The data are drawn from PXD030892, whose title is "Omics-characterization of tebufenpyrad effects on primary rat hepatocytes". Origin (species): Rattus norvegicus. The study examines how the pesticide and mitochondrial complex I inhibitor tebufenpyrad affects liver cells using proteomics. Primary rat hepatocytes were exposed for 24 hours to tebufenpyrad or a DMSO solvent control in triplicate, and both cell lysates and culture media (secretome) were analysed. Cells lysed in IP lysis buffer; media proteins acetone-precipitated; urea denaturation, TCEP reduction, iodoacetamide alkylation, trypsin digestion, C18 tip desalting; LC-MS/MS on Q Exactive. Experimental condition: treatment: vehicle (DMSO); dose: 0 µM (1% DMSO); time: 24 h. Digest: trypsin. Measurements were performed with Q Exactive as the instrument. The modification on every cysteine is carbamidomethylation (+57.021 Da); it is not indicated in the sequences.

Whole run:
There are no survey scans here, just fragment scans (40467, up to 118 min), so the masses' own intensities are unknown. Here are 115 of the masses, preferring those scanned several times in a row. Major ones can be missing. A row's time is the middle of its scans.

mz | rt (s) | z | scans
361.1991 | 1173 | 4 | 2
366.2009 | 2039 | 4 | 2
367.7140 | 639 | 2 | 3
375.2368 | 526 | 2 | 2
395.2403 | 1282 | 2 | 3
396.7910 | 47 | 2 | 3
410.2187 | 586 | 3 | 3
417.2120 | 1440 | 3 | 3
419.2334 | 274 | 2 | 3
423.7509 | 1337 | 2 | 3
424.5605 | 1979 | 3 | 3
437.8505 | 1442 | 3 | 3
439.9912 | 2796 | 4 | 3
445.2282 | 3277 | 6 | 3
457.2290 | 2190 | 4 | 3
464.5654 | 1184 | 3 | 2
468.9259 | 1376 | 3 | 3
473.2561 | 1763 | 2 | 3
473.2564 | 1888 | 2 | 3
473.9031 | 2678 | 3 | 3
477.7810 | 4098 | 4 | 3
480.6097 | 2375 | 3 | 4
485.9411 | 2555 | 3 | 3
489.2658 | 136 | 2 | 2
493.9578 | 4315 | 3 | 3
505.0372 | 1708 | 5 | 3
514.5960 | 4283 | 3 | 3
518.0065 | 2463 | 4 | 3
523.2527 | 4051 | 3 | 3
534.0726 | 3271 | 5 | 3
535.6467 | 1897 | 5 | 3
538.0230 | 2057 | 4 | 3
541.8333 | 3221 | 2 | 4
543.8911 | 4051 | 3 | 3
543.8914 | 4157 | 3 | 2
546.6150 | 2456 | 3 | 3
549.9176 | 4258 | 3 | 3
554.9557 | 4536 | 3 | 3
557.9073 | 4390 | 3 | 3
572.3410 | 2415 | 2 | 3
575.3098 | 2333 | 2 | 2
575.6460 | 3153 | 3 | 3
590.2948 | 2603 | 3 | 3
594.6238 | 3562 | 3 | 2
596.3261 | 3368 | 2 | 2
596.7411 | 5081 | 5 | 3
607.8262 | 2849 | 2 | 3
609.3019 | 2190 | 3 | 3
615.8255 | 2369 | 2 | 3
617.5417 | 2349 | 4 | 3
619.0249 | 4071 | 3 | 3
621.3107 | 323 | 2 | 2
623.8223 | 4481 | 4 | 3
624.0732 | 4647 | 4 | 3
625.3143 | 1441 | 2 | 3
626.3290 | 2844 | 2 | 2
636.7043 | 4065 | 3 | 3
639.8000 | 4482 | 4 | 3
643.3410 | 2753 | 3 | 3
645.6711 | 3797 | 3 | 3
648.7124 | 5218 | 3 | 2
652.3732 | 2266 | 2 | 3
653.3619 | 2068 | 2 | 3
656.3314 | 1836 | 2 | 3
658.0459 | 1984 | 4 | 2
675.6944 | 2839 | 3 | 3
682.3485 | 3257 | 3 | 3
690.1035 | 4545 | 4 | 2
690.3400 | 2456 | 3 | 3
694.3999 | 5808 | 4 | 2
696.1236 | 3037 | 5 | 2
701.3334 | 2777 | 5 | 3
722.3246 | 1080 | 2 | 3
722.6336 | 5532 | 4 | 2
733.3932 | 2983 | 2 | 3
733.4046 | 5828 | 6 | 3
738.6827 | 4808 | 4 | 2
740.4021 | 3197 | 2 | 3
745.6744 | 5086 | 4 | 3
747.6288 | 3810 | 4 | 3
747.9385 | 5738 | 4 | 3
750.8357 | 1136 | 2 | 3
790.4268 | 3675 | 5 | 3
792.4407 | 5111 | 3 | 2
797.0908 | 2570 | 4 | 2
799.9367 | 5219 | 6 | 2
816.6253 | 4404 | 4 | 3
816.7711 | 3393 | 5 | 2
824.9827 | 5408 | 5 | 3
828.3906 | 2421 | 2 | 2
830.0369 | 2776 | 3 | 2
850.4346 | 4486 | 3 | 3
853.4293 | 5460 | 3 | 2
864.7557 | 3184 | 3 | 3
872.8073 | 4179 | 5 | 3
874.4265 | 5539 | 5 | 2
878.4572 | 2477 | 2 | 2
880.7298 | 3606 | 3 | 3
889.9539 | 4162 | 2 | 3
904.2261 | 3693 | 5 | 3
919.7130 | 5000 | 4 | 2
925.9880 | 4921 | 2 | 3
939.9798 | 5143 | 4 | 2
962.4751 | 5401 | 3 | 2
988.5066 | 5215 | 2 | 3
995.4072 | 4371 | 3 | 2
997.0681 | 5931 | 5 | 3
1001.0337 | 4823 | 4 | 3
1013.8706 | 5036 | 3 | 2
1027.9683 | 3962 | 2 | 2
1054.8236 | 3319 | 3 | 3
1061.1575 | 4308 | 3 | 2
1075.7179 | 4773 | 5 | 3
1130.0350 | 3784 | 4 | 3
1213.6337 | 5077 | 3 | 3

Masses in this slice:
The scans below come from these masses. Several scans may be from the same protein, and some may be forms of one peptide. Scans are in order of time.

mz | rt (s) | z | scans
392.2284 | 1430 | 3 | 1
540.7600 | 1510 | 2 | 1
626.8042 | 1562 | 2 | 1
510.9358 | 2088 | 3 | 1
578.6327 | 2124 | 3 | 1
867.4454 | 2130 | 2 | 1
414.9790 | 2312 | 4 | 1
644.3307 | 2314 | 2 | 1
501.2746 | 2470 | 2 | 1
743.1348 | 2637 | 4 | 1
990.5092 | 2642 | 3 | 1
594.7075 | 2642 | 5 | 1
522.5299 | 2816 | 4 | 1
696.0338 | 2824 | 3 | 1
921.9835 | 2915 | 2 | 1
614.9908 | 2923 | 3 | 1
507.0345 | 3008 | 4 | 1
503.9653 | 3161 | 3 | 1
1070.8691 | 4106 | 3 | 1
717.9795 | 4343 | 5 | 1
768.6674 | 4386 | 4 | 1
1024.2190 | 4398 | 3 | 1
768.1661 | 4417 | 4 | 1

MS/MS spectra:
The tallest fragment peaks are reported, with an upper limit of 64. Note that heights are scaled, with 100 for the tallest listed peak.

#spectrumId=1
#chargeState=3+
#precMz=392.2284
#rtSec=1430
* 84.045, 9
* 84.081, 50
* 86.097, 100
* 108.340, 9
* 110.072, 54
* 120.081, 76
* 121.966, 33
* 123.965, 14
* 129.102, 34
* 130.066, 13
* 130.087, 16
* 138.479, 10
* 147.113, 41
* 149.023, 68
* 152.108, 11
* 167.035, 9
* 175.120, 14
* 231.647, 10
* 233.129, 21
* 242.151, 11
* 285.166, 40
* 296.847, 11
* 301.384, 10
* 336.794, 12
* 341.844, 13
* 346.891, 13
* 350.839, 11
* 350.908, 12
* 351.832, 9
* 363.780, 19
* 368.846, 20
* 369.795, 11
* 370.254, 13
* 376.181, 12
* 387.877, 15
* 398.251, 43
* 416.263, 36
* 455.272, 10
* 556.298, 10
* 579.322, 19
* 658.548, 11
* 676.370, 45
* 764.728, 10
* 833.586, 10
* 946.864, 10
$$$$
Peak labels:
- 84.045: Imm-Q-NH3
- 86.097: Imm-L/I
- 175.120: y1
- 285.166: b2
- 370.254: a3
- 398.251: b3
- 416.263: y3
- 579.322: y4
- 676.370: y5
Peptide: RQLTPYIQR
Confidence: 99%

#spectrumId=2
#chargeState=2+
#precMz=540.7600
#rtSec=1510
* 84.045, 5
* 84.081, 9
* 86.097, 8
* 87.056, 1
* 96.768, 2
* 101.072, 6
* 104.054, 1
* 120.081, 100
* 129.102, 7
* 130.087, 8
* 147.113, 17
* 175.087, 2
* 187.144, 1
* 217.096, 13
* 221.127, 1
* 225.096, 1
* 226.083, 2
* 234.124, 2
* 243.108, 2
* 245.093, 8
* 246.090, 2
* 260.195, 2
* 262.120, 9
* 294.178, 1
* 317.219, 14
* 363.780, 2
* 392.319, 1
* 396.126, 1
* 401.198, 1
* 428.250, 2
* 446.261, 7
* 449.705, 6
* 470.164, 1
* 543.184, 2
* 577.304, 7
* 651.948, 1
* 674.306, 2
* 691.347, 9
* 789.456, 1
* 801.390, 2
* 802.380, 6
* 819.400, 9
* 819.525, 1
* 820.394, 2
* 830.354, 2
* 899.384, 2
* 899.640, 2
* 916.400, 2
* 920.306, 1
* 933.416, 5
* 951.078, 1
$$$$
Peak labels:
- 84.045: Imm-E-H2O
- 84.081: Imm-K-NH3
- 86.097: Imm-L/I
- 87.056: Imm-N
- 101.072: Imm-Q
- 104.054: Imm-M
- 120.081: Imm-F
- 129.102: y1-H2O
- 130.087: y1-NH3
- 147.113: y1
- 234.124: a2
- 243.108: int. NQ
- 245.093: b2-NH3
- 246.090: int. NM
- 260.195: y2
- 262.120: b2
- 317.219: y3
- 401.198: y7-H2O^2+
- 428.250: y4-H2O
- 446.261: y4
- 577.304: y5
- 691.347: y6
- 801.390: y7-H2O
- 802.380: y7-NH3
- 819.400: y7
- 916.400: b8-H2O
Peptide: FNQNMEGLK
Confidence: 99%

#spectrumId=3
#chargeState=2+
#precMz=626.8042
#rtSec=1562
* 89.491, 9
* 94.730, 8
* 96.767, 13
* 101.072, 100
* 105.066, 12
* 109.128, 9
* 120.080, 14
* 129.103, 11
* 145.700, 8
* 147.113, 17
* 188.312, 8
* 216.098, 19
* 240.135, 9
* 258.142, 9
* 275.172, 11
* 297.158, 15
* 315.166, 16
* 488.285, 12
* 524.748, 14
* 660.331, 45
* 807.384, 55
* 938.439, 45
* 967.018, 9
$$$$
Peak labels:
- 101.072: Imm-Q
- 120.080: Imm-F
- 129.103: y1-H2O
- 147.113: y1
- 216.098: int. SQ
- 258.142: y2-NH3
- 275.172: y2
- 297.158: b3-H2O
- 315.166: b3
- 488.285: y4
- 524.748: y9-H2O^2+
- 660.331: y6
- 938.439: y8
Peptide: VSQMFGDNVQK
Confidence: 99%

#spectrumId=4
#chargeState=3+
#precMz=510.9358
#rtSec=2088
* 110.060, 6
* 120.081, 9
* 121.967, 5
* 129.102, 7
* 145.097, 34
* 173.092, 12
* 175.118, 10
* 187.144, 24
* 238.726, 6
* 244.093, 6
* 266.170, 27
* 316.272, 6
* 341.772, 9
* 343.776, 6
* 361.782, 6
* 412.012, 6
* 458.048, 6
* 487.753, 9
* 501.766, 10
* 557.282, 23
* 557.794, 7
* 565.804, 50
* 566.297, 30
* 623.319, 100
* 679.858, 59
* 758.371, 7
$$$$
Peak labels:
- 145.097: a2
- 173.092: b2
- 175.118: y1
- 244.093: int. DQ
- 266.170: y4^2+
- 501.766: y8^2+
- 557.282: y9-NH3^2+
- 565.804: y9^2+
- 623.319: y10^2+
- 679.858: y11^2+
- 758.371: y6-NH3
Peptide: ATIDQNLEDLRSR
Confidence: 99%

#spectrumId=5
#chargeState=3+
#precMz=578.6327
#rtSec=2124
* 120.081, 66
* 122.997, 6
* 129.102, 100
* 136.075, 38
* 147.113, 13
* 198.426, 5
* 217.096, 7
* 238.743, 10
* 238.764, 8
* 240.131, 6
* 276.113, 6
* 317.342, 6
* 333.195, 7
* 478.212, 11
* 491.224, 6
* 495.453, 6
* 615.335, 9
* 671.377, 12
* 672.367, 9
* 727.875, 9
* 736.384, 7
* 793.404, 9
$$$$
Peak labels:
- 120.081: Imm-F
- 615.335: y11^2+
- 671.377: y6
- 727.875: y13-NH3^2+
- 736.384: y13^2+
- 793.404: y14^2+
Peptide: FNQNMEGLKGQLTPR as its M+1 isotope
Confidence: 90%

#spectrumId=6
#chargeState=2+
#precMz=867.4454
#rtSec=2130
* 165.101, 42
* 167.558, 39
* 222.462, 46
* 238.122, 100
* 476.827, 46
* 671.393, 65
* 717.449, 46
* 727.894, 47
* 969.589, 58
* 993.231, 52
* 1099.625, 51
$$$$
Peak labels:
- 671.393: y6
- 969.589: y9
Peptide: FNQNMEGLKGQLTPR as its M+1 isotope
Confidence: 60%
Could also be: anything else - 40%

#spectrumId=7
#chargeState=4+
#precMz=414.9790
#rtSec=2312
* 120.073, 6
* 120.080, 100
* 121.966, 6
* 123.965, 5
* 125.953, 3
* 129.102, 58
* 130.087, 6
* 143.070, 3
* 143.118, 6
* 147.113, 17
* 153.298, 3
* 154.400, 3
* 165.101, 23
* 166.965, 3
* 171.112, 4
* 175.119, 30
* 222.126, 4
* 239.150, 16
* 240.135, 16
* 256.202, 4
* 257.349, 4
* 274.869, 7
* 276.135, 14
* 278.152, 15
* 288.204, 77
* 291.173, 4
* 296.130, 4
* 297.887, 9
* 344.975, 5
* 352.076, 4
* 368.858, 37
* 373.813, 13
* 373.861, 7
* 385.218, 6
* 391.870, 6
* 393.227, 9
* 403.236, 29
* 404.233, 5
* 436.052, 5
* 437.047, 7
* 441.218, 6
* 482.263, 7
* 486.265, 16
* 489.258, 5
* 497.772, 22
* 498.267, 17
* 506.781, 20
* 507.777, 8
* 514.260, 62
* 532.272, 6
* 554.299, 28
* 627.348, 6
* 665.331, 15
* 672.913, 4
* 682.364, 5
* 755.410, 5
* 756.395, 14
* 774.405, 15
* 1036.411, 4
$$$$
Peak labels:
- 120.080: b2-NH3^2+
- 175.119: y1
- 239.150: b2-NH3
- 288.204: y2
- 385.218: b3
- 403.236: y3
- 486.265: a4
- 497.772: b8-H2O^2+
- 498.267: b8-NH3^2+
- 506.781: b8^2+
- 514.260: b4
- 532.272: y4
- 627.348: b5
- 755.410: b6
- 756.395: y6-H2O
- 774.405: y6
Peptide: VREEIQKELEDLR
Confidence: 99%

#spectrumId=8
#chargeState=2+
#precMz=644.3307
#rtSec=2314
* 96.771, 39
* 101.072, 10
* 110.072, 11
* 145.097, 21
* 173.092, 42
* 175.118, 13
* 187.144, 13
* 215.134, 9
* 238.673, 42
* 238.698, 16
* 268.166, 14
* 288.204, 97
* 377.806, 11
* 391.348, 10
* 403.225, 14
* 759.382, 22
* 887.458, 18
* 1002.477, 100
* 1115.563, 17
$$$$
Peak labels:
- 101.072: Imm-Q
- 145.097: a2
- 173.092: b2
- 175.118: y1
- 268.166: b3-H2O
- 288.204: y2
- 403.225: y3
- 887.458: y7
- 1002.477: y8
- 1115.563: y9
Peptide: ATIDQNLEDLR
Confidence: 99%

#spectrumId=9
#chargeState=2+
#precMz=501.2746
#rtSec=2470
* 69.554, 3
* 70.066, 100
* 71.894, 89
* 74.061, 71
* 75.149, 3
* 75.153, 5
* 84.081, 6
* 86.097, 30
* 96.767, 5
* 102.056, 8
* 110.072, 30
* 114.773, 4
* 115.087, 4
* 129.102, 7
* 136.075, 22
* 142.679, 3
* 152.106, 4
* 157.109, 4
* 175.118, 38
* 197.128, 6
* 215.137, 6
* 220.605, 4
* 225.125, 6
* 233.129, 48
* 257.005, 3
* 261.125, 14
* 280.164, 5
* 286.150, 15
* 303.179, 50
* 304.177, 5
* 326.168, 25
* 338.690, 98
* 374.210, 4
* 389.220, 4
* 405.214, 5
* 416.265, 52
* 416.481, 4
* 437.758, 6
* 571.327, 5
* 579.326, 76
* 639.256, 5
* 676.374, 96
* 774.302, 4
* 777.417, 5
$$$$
Relative to scan 1, the neutral mass is about 173.13 Da lighter. The peaks in common include scan 1's y1, y3, y4 and y5. Shifted by that mass: scan 1's b3 to 225.125 (b2 here).
Peak labels:
- 70.066: Imm-P
- 74.061: Imm-T
- 86.097: Imm-L/I
- 136.075: Imm-Y
- 157.109: y1-H2O
- 175.118: y1
- 197.128: a2
- 215.137: int. LT
- 225.125: b2
- 233.129: int. PY-CO
- 261.125: int. PY
- 286.150: y2-NH3
- 303.179: y2
- 326.168: b3
- 338.690: y5^2+
- 389.220: y6^2+
- 405.214: b4-H2O
- 416.265: y3
- 579.326: y4
- 676.374: y5
- 777.417: y6
Peptide: (-17.03)-QLTPYIQR
Confidence: 99%

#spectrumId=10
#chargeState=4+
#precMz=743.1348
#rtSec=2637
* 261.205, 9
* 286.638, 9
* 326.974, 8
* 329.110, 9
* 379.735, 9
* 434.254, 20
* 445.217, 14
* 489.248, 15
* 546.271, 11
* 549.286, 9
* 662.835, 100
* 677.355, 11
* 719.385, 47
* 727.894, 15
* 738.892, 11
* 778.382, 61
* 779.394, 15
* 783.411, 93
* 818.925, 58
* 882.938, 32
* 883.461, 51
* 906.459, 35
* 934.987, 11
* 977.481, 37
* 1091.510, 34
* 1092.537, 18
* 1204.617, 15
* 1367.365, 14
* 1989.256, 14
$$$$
Peak labels:
- 434.254: y3
- 445.217: y7-NH3^2+
- 489.248: y8^2+
- 546.271: y9^2+
- 549.286: y4
- 662.835: b11^2+
- 719.385: b12^2+
- 778.382: y6
- 783.411: b13^2+
- 818.925: b14^2+
- 882.938: b15^2+
- 906.459: y7
- 977.481: y8
- 1091.510: y9
- 1204.617: y10
Peptide: LQEHLRPYATDLQAQINAQTQDMKR as its M+1 isotope
Confidence: 85%
Could also be: anything else - 15%

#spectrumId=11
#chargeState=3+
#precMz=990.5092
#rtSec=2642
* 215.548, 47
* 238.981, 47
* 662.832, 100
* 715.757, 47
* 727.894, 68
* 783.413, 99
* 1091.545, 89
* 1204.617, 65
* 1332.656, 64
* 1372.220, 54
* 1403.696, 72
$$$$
Peak labels:
- 662.832: b11^2+
- 783.413: b13^2+
- 1091.545: y9
- 1204.617: y10
- 1332.656: y11
- 1403.696: y12
Peptide: LQEHLRPYATDLQAQINAQTQDMKR as its M+1 isotope
Confidence: 60%
Could also be: anything else - 40%

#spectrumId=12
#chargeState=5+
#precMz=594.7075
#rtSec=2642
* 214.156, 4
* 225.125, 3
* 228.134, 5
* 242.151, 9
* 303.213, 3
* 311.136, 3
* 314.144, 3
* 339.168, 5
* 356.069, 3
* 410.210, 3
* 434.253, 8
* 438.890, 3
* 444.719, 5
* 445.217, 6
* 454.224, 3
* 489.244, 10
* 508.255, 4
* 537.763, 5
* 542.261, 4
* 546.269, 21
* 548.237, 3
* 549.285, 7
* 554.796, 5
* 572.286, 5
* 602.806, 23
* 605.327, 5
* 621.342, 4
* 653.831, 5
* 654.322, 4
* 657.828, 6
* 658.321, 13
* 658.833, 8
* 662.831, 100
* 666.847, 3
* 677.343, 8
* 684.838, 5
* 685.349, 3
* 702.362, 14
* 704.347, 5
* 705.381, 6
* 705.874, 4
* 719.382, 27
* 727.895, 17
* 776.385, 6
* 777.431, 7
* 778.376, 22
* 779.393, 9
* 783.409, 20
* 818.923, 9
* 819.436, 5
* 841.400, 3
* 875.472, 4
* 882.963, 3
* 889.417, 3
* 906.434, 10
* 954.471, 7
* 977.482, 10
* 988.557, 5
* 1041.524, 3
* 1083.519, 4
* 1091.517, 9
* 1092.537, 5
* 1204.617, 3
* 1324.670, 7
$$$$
Peak labels:
- 214.156: a2
- 225.125: b2-NH3
- 228.134: int. IN
- 242.151: b2
- 303.213: y2
- 314.144: int. NAQ
- 339.168: y5^2+
- 434.253: y3
- 444.719: y7-H2O^2+
- 445.217: y7-NH3^2+
- 489.244: y8^2+
- 508.255: b4
- 537.763: y9-NH3^2+
- 546.269: y9^2+
- 548.237: int. PYATD
- 549.285: y4
- 554.796: b9^2+
- 602.806: y10^2+
- 605.327: b10^2+
- 621.342: b5
- 653.831: b11-H2O^2+
- 654.322: b11-NH3^2+
- 657.828: y11-H2O^2+
- 658.321: y11-NH3^2+
- 662.831: b11^2+
- 666.847: y11^2+
- 677.343: y5
- 702.362: y12^2+
- 719.382: b12^2+
- 777.431: b6
- 778.376: y6
- 783.409: b13^2+
- 818.923: b14^2+
- 882.963: b15^2+
- 889.417: y7-NH3
- 906.434: y7
- 977.482: y8
- 1091.517: y9
- 1204.617: y10
- 1324.670: b11
Peptide: LQEHLRPYATDLQAQINAQTQDMKR as its M+1 isotope
Confidence: 99%

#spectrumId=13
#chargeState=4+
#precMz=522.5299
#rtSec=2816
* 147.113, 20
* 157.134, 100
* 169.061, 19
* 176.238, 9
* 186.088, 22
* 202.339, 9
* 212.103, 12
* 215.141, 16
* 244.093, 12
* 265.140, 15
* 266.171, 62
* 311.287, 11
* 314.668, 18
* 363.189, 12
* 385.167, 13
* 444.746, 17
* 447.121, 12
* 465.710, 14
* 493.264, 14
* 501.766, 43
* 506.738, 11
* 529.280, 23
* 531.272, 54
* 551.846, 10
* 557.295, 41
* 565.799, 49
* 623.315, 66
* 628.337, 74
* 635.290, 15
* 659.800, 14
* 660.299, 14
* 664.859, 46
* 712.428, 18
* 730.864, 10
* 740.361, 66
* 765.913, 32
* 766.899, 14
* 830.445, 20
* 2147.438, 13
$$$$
Peak labels:
- 169.061: b2-NH3
- 186.088: b2
- 266.171: y4^2+
- 444.746: y7^2+
- 493.264: y8-NH3^2+
- 501.766: y8^2+
- 557.295: y9-NH3^2+
- 565.799: y9^2+
- 623.315: y10^2+
Peptide: ANELKATIDQNLEDLRSR as its M+1 isotope
Confidence: 90%

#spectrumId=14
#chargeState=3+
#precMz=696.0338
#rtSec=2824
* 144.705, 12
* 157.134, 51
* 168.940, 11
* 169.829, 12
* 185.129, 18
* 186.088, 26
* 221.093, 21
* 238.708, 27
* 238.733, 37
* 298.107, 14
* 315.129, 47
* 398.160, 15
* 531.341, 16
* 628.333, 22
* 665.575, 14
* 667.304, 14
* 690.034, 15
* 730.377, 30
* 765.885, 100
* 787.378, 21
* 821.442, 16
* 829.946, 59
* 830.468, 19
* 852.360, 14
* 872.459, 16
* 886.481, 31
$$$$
Peak labels:
- 186.088: b2
- 298.107: b3-NH3
- 315.129: b3
- 531.341: y4
- 690.034: prec-H2O^3+
- 730.377: y12^2+
- 765.885: y13^2+
- 821.442: y14-NH3^2+
- 829.946: y14^2+
- 886.481: y15^2+
Peptide: ANELKATIDQNLEDLRSR
Confidence: 90%

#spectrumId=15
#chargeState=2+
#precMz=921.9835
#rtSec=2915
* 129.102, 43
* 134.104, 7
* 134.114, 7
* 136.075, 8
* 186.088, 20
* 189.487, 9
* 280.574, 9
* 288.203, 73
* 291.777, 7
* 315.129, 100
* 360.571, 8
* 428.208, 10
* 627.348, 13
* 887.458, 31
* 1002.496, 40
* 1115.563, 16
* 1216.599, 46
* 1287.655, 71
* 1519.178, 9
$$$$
Relative to scan 8, the neutral mass is about 555.31 Da heavier. Recurring here: scan 8's y2, y7, y8 and y9.
Peak labels:
- 186.088: b2
- 288.203: y2
- 315.129: b3
- 428.208: b4
- 627.348: b6
- 887.458: y7
- 1002.496: y8
- 1115.563: y9
- 1216.599: y10
- 1287.655: y11
Peptide: ANELKATIDQNLEDLR
Confidence: 99%

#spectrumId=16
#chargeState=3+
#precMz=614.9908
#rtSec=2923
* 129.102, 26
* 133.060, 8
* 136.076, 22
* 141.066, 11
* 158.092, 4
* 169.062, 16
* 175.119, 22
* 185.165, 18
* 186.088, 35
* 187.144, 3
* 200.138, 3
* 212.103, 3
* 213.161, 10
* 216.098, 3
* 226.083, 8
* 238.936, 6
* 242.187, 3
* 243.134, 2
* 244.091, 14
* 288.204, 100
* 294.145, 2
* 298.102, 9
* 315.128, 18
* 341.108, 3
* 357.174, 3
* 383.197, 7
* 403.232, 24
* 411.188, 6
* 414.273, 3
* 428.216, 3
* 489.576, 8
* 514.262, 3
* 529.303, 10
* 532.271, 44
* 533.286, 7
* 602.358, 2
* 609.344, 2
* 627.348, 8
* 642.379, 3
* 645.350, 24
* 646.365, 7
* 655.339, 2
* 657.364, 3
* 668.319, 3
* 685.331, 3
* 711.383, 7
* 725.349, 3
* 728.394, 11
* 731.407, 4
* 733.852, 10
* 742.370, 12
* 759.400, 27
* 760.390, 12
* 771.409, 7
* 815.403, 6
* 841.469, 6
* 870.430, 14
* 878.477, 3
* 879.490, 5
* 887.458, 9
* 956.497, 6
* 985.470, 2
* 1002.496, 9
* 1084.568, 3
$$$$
The same neutral mass as scan 15, at another charge and at about the same time. Shared peaks include scan 15's b2, b3, b4, b6, y2, y7 and y8.
Peak labels:
- 158.092: a2
- 169.062: b2-NH3
- 175.119: y1
- 186.088: b2
- 200.138: int. KA
- 216.098: int. NE-CO
- 226.083: int. NE-H2O
- 242.187: int. LK
- 243.134: int. EL
- 244.091: int. NE
- 288.204: y2
- 298.102: b3-NH3
- 315.128: b3
- 357.174: int. NEL
- 403.232: y3
- 411.188: b4-NH3
- 414.273: int. LKAT
- 428.216: b4
- 514.262: y4-H2O
- 532.271: y4
- 609.344: b6-H2O
- 627.348: b6
- 645.350: y5
- 728.394: b7
- 742.370: y6-NH3
- 759.400: y6
- 841.469: b8
- 870.430: y7-NH3
- 887.458: y7
- 956.497: b9
- 985.470: y8-NH3
- 1002.496: y8
- 1084.568: b10
Peptide: ANELKATIDQNLEDLR
Confidence: 99%

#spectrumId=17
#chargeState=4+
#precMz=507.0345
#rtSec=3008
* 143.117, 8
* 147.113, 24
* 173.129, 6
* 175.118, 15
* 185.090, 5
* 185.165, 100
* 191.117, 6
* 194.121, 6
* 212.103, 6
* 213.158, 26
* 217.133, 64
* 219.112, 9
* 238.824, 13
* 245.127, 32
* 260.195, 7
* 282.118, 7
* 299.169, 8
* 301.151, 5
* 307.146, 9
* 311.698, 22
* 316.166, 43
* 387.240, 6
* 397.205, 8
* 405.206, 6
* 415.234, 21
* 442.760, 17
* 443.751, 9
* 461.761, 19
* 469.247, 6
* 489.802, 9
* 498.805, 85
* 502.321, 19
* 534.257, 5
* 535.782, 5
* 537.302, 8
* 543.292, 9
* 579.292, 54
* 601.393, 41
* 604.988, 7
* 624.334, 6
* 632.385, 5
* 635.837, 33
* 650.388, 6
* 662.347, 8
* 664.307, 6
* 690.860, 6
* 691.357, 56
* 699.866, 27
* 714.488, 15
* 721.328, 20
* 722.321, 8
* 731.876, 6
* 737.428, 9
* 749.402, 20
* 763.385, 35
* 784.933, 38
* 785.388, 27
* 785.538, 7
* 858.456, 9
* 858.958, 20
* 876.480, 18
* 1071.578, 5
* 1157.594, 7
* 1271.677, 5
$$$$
Peak labels:
- 175.118: y1
- 185.165: a2
- 191.117: int. FA-CO
- 213.158: b2
- 217.133: int. PF-CO
- 219.112: int. FA
- 245.127: int. PF
- 282.118: int. SGH
- 299.169: int. AVQ
- 316.166: int. PFA
- 405.206: y3
- 415.234: int. VPFA
- 534.257: y4
- 535.782: y9^2+
- 543.292: int. PFAVQ
- 579.292: y10^2+
- 604.988: y16^3+
- 635.837: y11^2+
- 662.347: y5
- 690.860: y12-H2O^2+
- 691.357: y12-NH3^2+
- 699.866: y12^2+
- 737.428: b7-H2O
- 749.402: y13^2+
- 763.385: y6
- 784.933: y14^2+
- 858.456: y15^2+
- 876.480: y7
- 1157.594: y10
Peptide: LVPFAVQLSGHLTKETER
Confidence: 99%

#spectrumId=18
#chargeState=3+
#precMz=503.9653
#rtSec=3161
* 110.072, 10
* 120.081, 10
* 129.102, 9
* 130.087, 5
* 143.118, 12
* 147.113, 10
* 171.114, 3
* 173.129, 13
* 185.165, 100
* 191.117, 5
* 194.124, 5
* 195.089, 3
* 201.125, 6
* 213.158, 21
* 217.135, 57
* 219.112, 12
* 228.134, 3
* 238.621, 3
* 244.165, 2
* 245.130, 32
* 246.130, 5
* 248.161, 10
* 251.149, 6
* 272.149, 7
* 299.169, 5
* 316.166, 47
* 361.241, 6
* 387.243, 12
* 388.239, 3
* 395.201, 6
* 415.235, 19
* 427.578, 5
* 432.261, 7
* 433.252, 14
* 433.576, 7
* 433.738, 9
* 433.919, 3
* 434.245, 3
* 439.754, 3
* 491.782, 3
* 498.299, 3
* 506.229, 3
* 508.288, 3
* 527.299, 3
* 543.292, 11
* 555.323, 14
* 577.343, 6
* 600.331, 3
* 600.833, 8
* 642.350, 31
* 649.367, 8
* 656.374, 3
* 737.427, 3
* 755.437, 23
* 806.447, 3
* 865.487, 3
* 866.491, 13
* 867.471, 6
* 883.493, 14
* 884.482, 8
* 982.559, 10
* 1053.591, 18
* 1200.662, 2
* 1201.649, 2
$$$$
Against scan 17, this peptide measures about 515.23 Da lighter. The peaks in common include scan 17's b2. Shifted by that mass, divided by the ion's charge: that scan's y5 to 147.113 (y1 here), y7 to 361.241 (y3 here), y10 to 642.350 (y6 here), y13^2+ to 491.782 (y9^2+ here), y15^2+ to 600.833 (y11^2+ here).
Peak labels:
- 110.072: Imm-H
- 120.081: Imm-F
- 129.102: y1-H2O
- 130.087: y1-NH3
- 147.113: y1
- 185.165: a2
- 191.117: int. FA-CO
- 213.158: b2
- 219.112: int. FA
- 228.134: int. VQ
- 248.161: y2
- 251.149: int. HL
- 299.169: int. AVQ
- 361.241: y3
- 395.201: int. LSGH
- 433.738: y8-NH3^2+
- 491.782: y9^2+
- 498.299: y4
- 527.299: y10^2+
- 555.323: y5
- 600.833: y11^2+
- 642.350: y6
- 649.367: y12^2+
- 656.374: int. PFAVQL
- 737.427: b7-H2O
- 755.437: b7
- 865.487: y8-H2O
- 883.493: y8
- 982.559: y9
- 1053.591: y10
- 1200.662: y11
Peptide: LVPFAVQLSGHLTK
Confidence: 99%

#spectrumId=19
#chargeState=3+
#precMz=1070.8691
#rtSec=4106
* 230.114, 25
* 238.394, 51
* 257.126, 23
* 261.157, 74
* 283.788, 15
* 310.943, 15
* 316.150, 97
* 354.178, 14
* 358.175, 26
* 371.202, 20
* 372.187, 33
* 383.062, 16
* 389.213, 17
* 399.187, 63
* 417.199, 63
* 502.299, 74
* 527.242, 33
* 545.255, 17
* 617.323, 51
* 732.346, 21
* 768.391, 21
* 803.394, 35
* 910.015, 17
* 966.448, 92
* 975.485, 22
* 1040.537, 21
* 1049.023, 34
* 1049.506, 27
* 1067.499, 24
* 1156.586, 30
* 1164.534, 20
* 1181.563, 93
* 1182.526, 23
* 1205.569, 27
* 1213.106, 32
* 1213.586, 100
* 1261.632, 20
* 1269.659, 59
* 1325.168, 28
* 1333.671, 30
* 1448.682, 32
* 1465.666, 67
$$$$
Peak labels:
- 230.114: int. TQ
- 257.126: int. QQ
- 261.157: y2
- 316.150: b3
- 358.175: int. TQQ
- 371.202: y3-H2O
- 372.187: y3-NH3
- 389.213: y3
- 399.187: b4-H2O
- 417.199: b4
- 502.299: y4
- 527.242: b5-H2O
- 545.255: b5
- 617.323: y5
- 732.346: y6
- 768.391: b7-H2O
- 803.394: y7
- 966.448: y8
- 975.485: y17^2+
- 1049.023: y18^2+
- 1049.506: y9-H2O
- 1067.499: y9
- 1164.534: y10-NH3
- 1181.563: y10
- 1213.106: y21^2+
- 1261.632: b11
- 1269.659: y22^2+
- 1325.168: y23-NH3^2+
- 1333.671: y23^2+
- 1448.682: y13-NH3
- 1465.666: y13
Peptide: TDVTQQLNTLFQDKLGNINTYADDLQNK
Confidence: 99%

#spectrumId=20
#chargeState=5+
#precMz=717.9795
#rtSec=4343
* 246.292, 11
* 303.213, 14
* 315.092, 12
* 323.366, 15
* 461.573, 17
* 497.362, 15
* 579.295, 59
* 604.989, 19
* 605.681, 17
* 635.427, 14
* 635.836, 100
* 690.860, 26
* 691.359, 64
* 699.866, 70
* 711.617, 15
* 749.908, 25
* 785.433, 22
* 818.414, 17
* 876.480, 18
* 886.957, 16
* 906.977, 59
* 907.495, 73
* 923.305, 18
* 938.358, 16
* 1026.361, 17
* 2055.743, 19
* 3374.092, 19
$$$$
Peak labels:
- 579.295: y10^2+
- 604.989: y16^3+
- 635.836: y11^2+
- 690.860: y12-H2O^2+
- 691.359: y12-NH3^2+
- 699.866: y12^2+
- 876.480: y7
- 886.957: b16^2+
- 906.977: y16^2+
Peptide: LGNINTYADDLQNKLVPFAVQLSGHLTKETER as its M+1 isotope
Confidence: 55%
Could also be: anything else - 45%

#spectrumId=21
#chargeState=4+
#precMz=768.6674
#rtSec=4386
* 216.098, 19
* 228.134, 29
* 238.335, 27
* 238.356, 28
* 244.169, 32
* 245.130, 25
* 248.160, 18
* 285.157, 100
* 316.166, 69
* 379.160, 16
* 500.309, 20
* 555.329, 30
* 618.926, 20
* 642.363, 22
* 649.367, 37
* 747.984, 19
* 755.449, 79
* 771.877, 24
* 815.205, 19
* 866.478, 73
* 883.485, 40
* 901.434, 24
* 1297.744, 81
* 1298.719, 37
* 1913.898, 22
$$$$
Peak labels:
- 216.098: int. NT
- 228.134: int. NI
- 245.130: int. PF
- 248.160: y2
- 285.157: b3
- 316.166: int. PFA
- 379.160: int. NTY
- 555.329: y5
- 642.363: y6
- 649.367: y12^2+
- 755.449: y7
- 771.877: b14-H2O^2+
- 866.478: y8-NH3
- 883.485: y8
- 1297.744: y12
Peptide: LGNINTYADDLQNKLVPFAVQLSGHLTK as its M+2 isotope
Confidence: 85%
Could also be: anything else - 15%

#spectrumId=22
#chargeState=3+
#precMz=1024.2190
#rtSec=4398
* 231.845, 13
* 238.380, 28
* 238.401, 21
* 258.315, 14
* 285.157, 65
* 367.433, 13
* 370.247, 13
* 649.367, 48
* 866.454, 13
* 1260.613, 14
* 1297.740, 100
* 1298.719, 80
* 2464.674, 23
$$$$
Peak labels:
- 285.157: b3
- 649.367: y12^2+
- 1297.740: y12
Peptide: LGNINTYADDLQNKLVPFAVQLSGHLTK as its M+1 isotope
Confidence: 55%
Could also be: anything else - 45%

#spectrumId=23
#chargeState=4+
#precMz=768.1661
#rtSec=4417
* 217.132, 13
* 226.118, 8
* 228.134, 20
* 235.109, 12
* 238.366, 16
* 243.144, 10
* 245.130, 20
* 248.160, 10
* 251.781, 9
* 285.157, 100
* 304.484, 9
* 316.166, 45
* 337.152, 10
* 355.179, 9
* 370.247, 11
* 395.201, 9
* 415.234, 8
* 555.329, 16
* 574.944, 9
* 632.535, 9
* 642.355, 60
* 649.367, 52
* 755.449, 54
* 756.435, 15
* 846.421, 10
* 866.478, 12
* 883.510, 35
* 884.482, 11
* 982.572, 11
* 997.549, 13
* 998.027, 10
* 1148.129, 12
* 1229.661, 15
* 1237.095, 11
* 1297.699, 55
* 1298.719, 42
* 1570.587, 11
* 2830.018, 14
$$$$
Relative to scan 18, the neutral mass is about 1559.76 Da heavier. Shared peaks include scan 18's y2, y5, y6, y8, y9 and y12^2+.
Peak labels:
- 217.132: int. PF-CO
- 228.134: int. NI
- 235.109: int. YA
- 243.144: int. NK
- 245.130: int. PF
- 248.160: y2
- 285.157: b3
- 316.166: int. PFA
- 415.234: int. VPFA
- 555.329: y5
- 642.355: y6
- 649.367: y12^2+
- 755.449: y7
- 866.478: y8-NH3
- 883.510: y8
- 982.572: y9
Peptide: LGNINTYADDLQNKLVPFAVQLSGHLTK
Confidence: 90%

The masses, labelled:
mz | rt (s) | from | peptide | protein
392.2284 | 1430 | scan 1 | RQLTPYIQR | Apoa4
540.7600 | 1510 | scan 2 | FNQNMEGLK | Apoa4
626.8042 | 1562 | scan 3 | VSQMFGDNVQK | Apoa4
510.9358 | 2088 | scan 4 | ATIDQNLEDLRSR | Apoa4
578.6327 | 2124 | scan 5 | FNQNMEGLKGQLTPR as its M+1 isotope | Apoa4
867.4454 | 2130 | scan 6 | FNQNMEGLKGQLTPR as its M+1 isotope (uncertain) | Apoa4, if the peptide is right
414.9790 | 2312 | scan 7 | VREEIQKELEDLR | Apoa4
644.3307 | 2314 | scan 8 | ATIDQNLEDLR | Apoa4
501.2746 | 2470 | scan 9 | (-17.03)-QLTPYIQR | Apoa4
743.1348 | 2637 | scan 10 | LQEHLRPYATDLQAQINAQTQDMKR as its M+1 isotope | Apoa4
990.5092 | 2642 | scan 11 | LQEHLRPYATDLQAQINAQTQDMKR as its M+1 isotope (uncertain) | Apoa4, if the peptide is right
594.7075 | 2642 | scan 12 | LQEHLRPYATDLQAQINAQTQDMKR as its M+1 isotope | Apoa4
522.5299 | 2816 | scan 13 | ANELKATIDQNLEDLRSR as its M+1 isotope | Apoa4
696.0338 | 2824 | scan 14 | ANELKATIDQNLEDLRSR | Apoa4
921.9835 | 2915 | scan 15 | ANELKATIDQNLEDLR | Apoa4
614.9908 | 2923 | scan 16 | ANELKATIDQNLEDLR | Apoa4
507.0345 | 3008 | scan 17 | LVPFAVQLSGHLTKETER | Apoa4
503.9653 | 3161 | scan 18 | LVPFAVQLSGHLTK | Apoa4
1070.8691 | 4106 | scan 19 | TDVTQQLNTLFQDKLGNINTYADDLQNK | Apoa4
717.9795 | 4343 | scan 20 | LGNINTYADDLQNKLVPFAVQLSGHLTKETER as its M+1 isotope (uncertain) | Apoa4, if the peptide is right
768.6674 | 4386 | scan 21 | LGNINTYADDLQNKLVPFAVQLSGHLTK as its M+2 isotope | Apoa4
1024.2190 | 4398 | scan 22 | LGNINTYADDLQNKLVPFAVQLSGHLTK as its M+1 isotope (uncertain) | Apoa4, if the peptide is right
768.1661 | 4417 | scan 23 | LGNINTYADDLQNKLVPFAVQLSGHLTK | Apoa4

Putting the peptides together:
- Scans 1, 2, 3, 4, 5, 7, 8, 9, 10, 12, 13, 14, 15, 16, 17, 18, 19, 21 and 23: 15 peptides of Apolipoprotein A-IV (Apoa4, P02651). These scans cover residues 52-110, 120-163 and 190-222 of its 391 residues. Scans 6, 11, 20 and 22 may belong here too.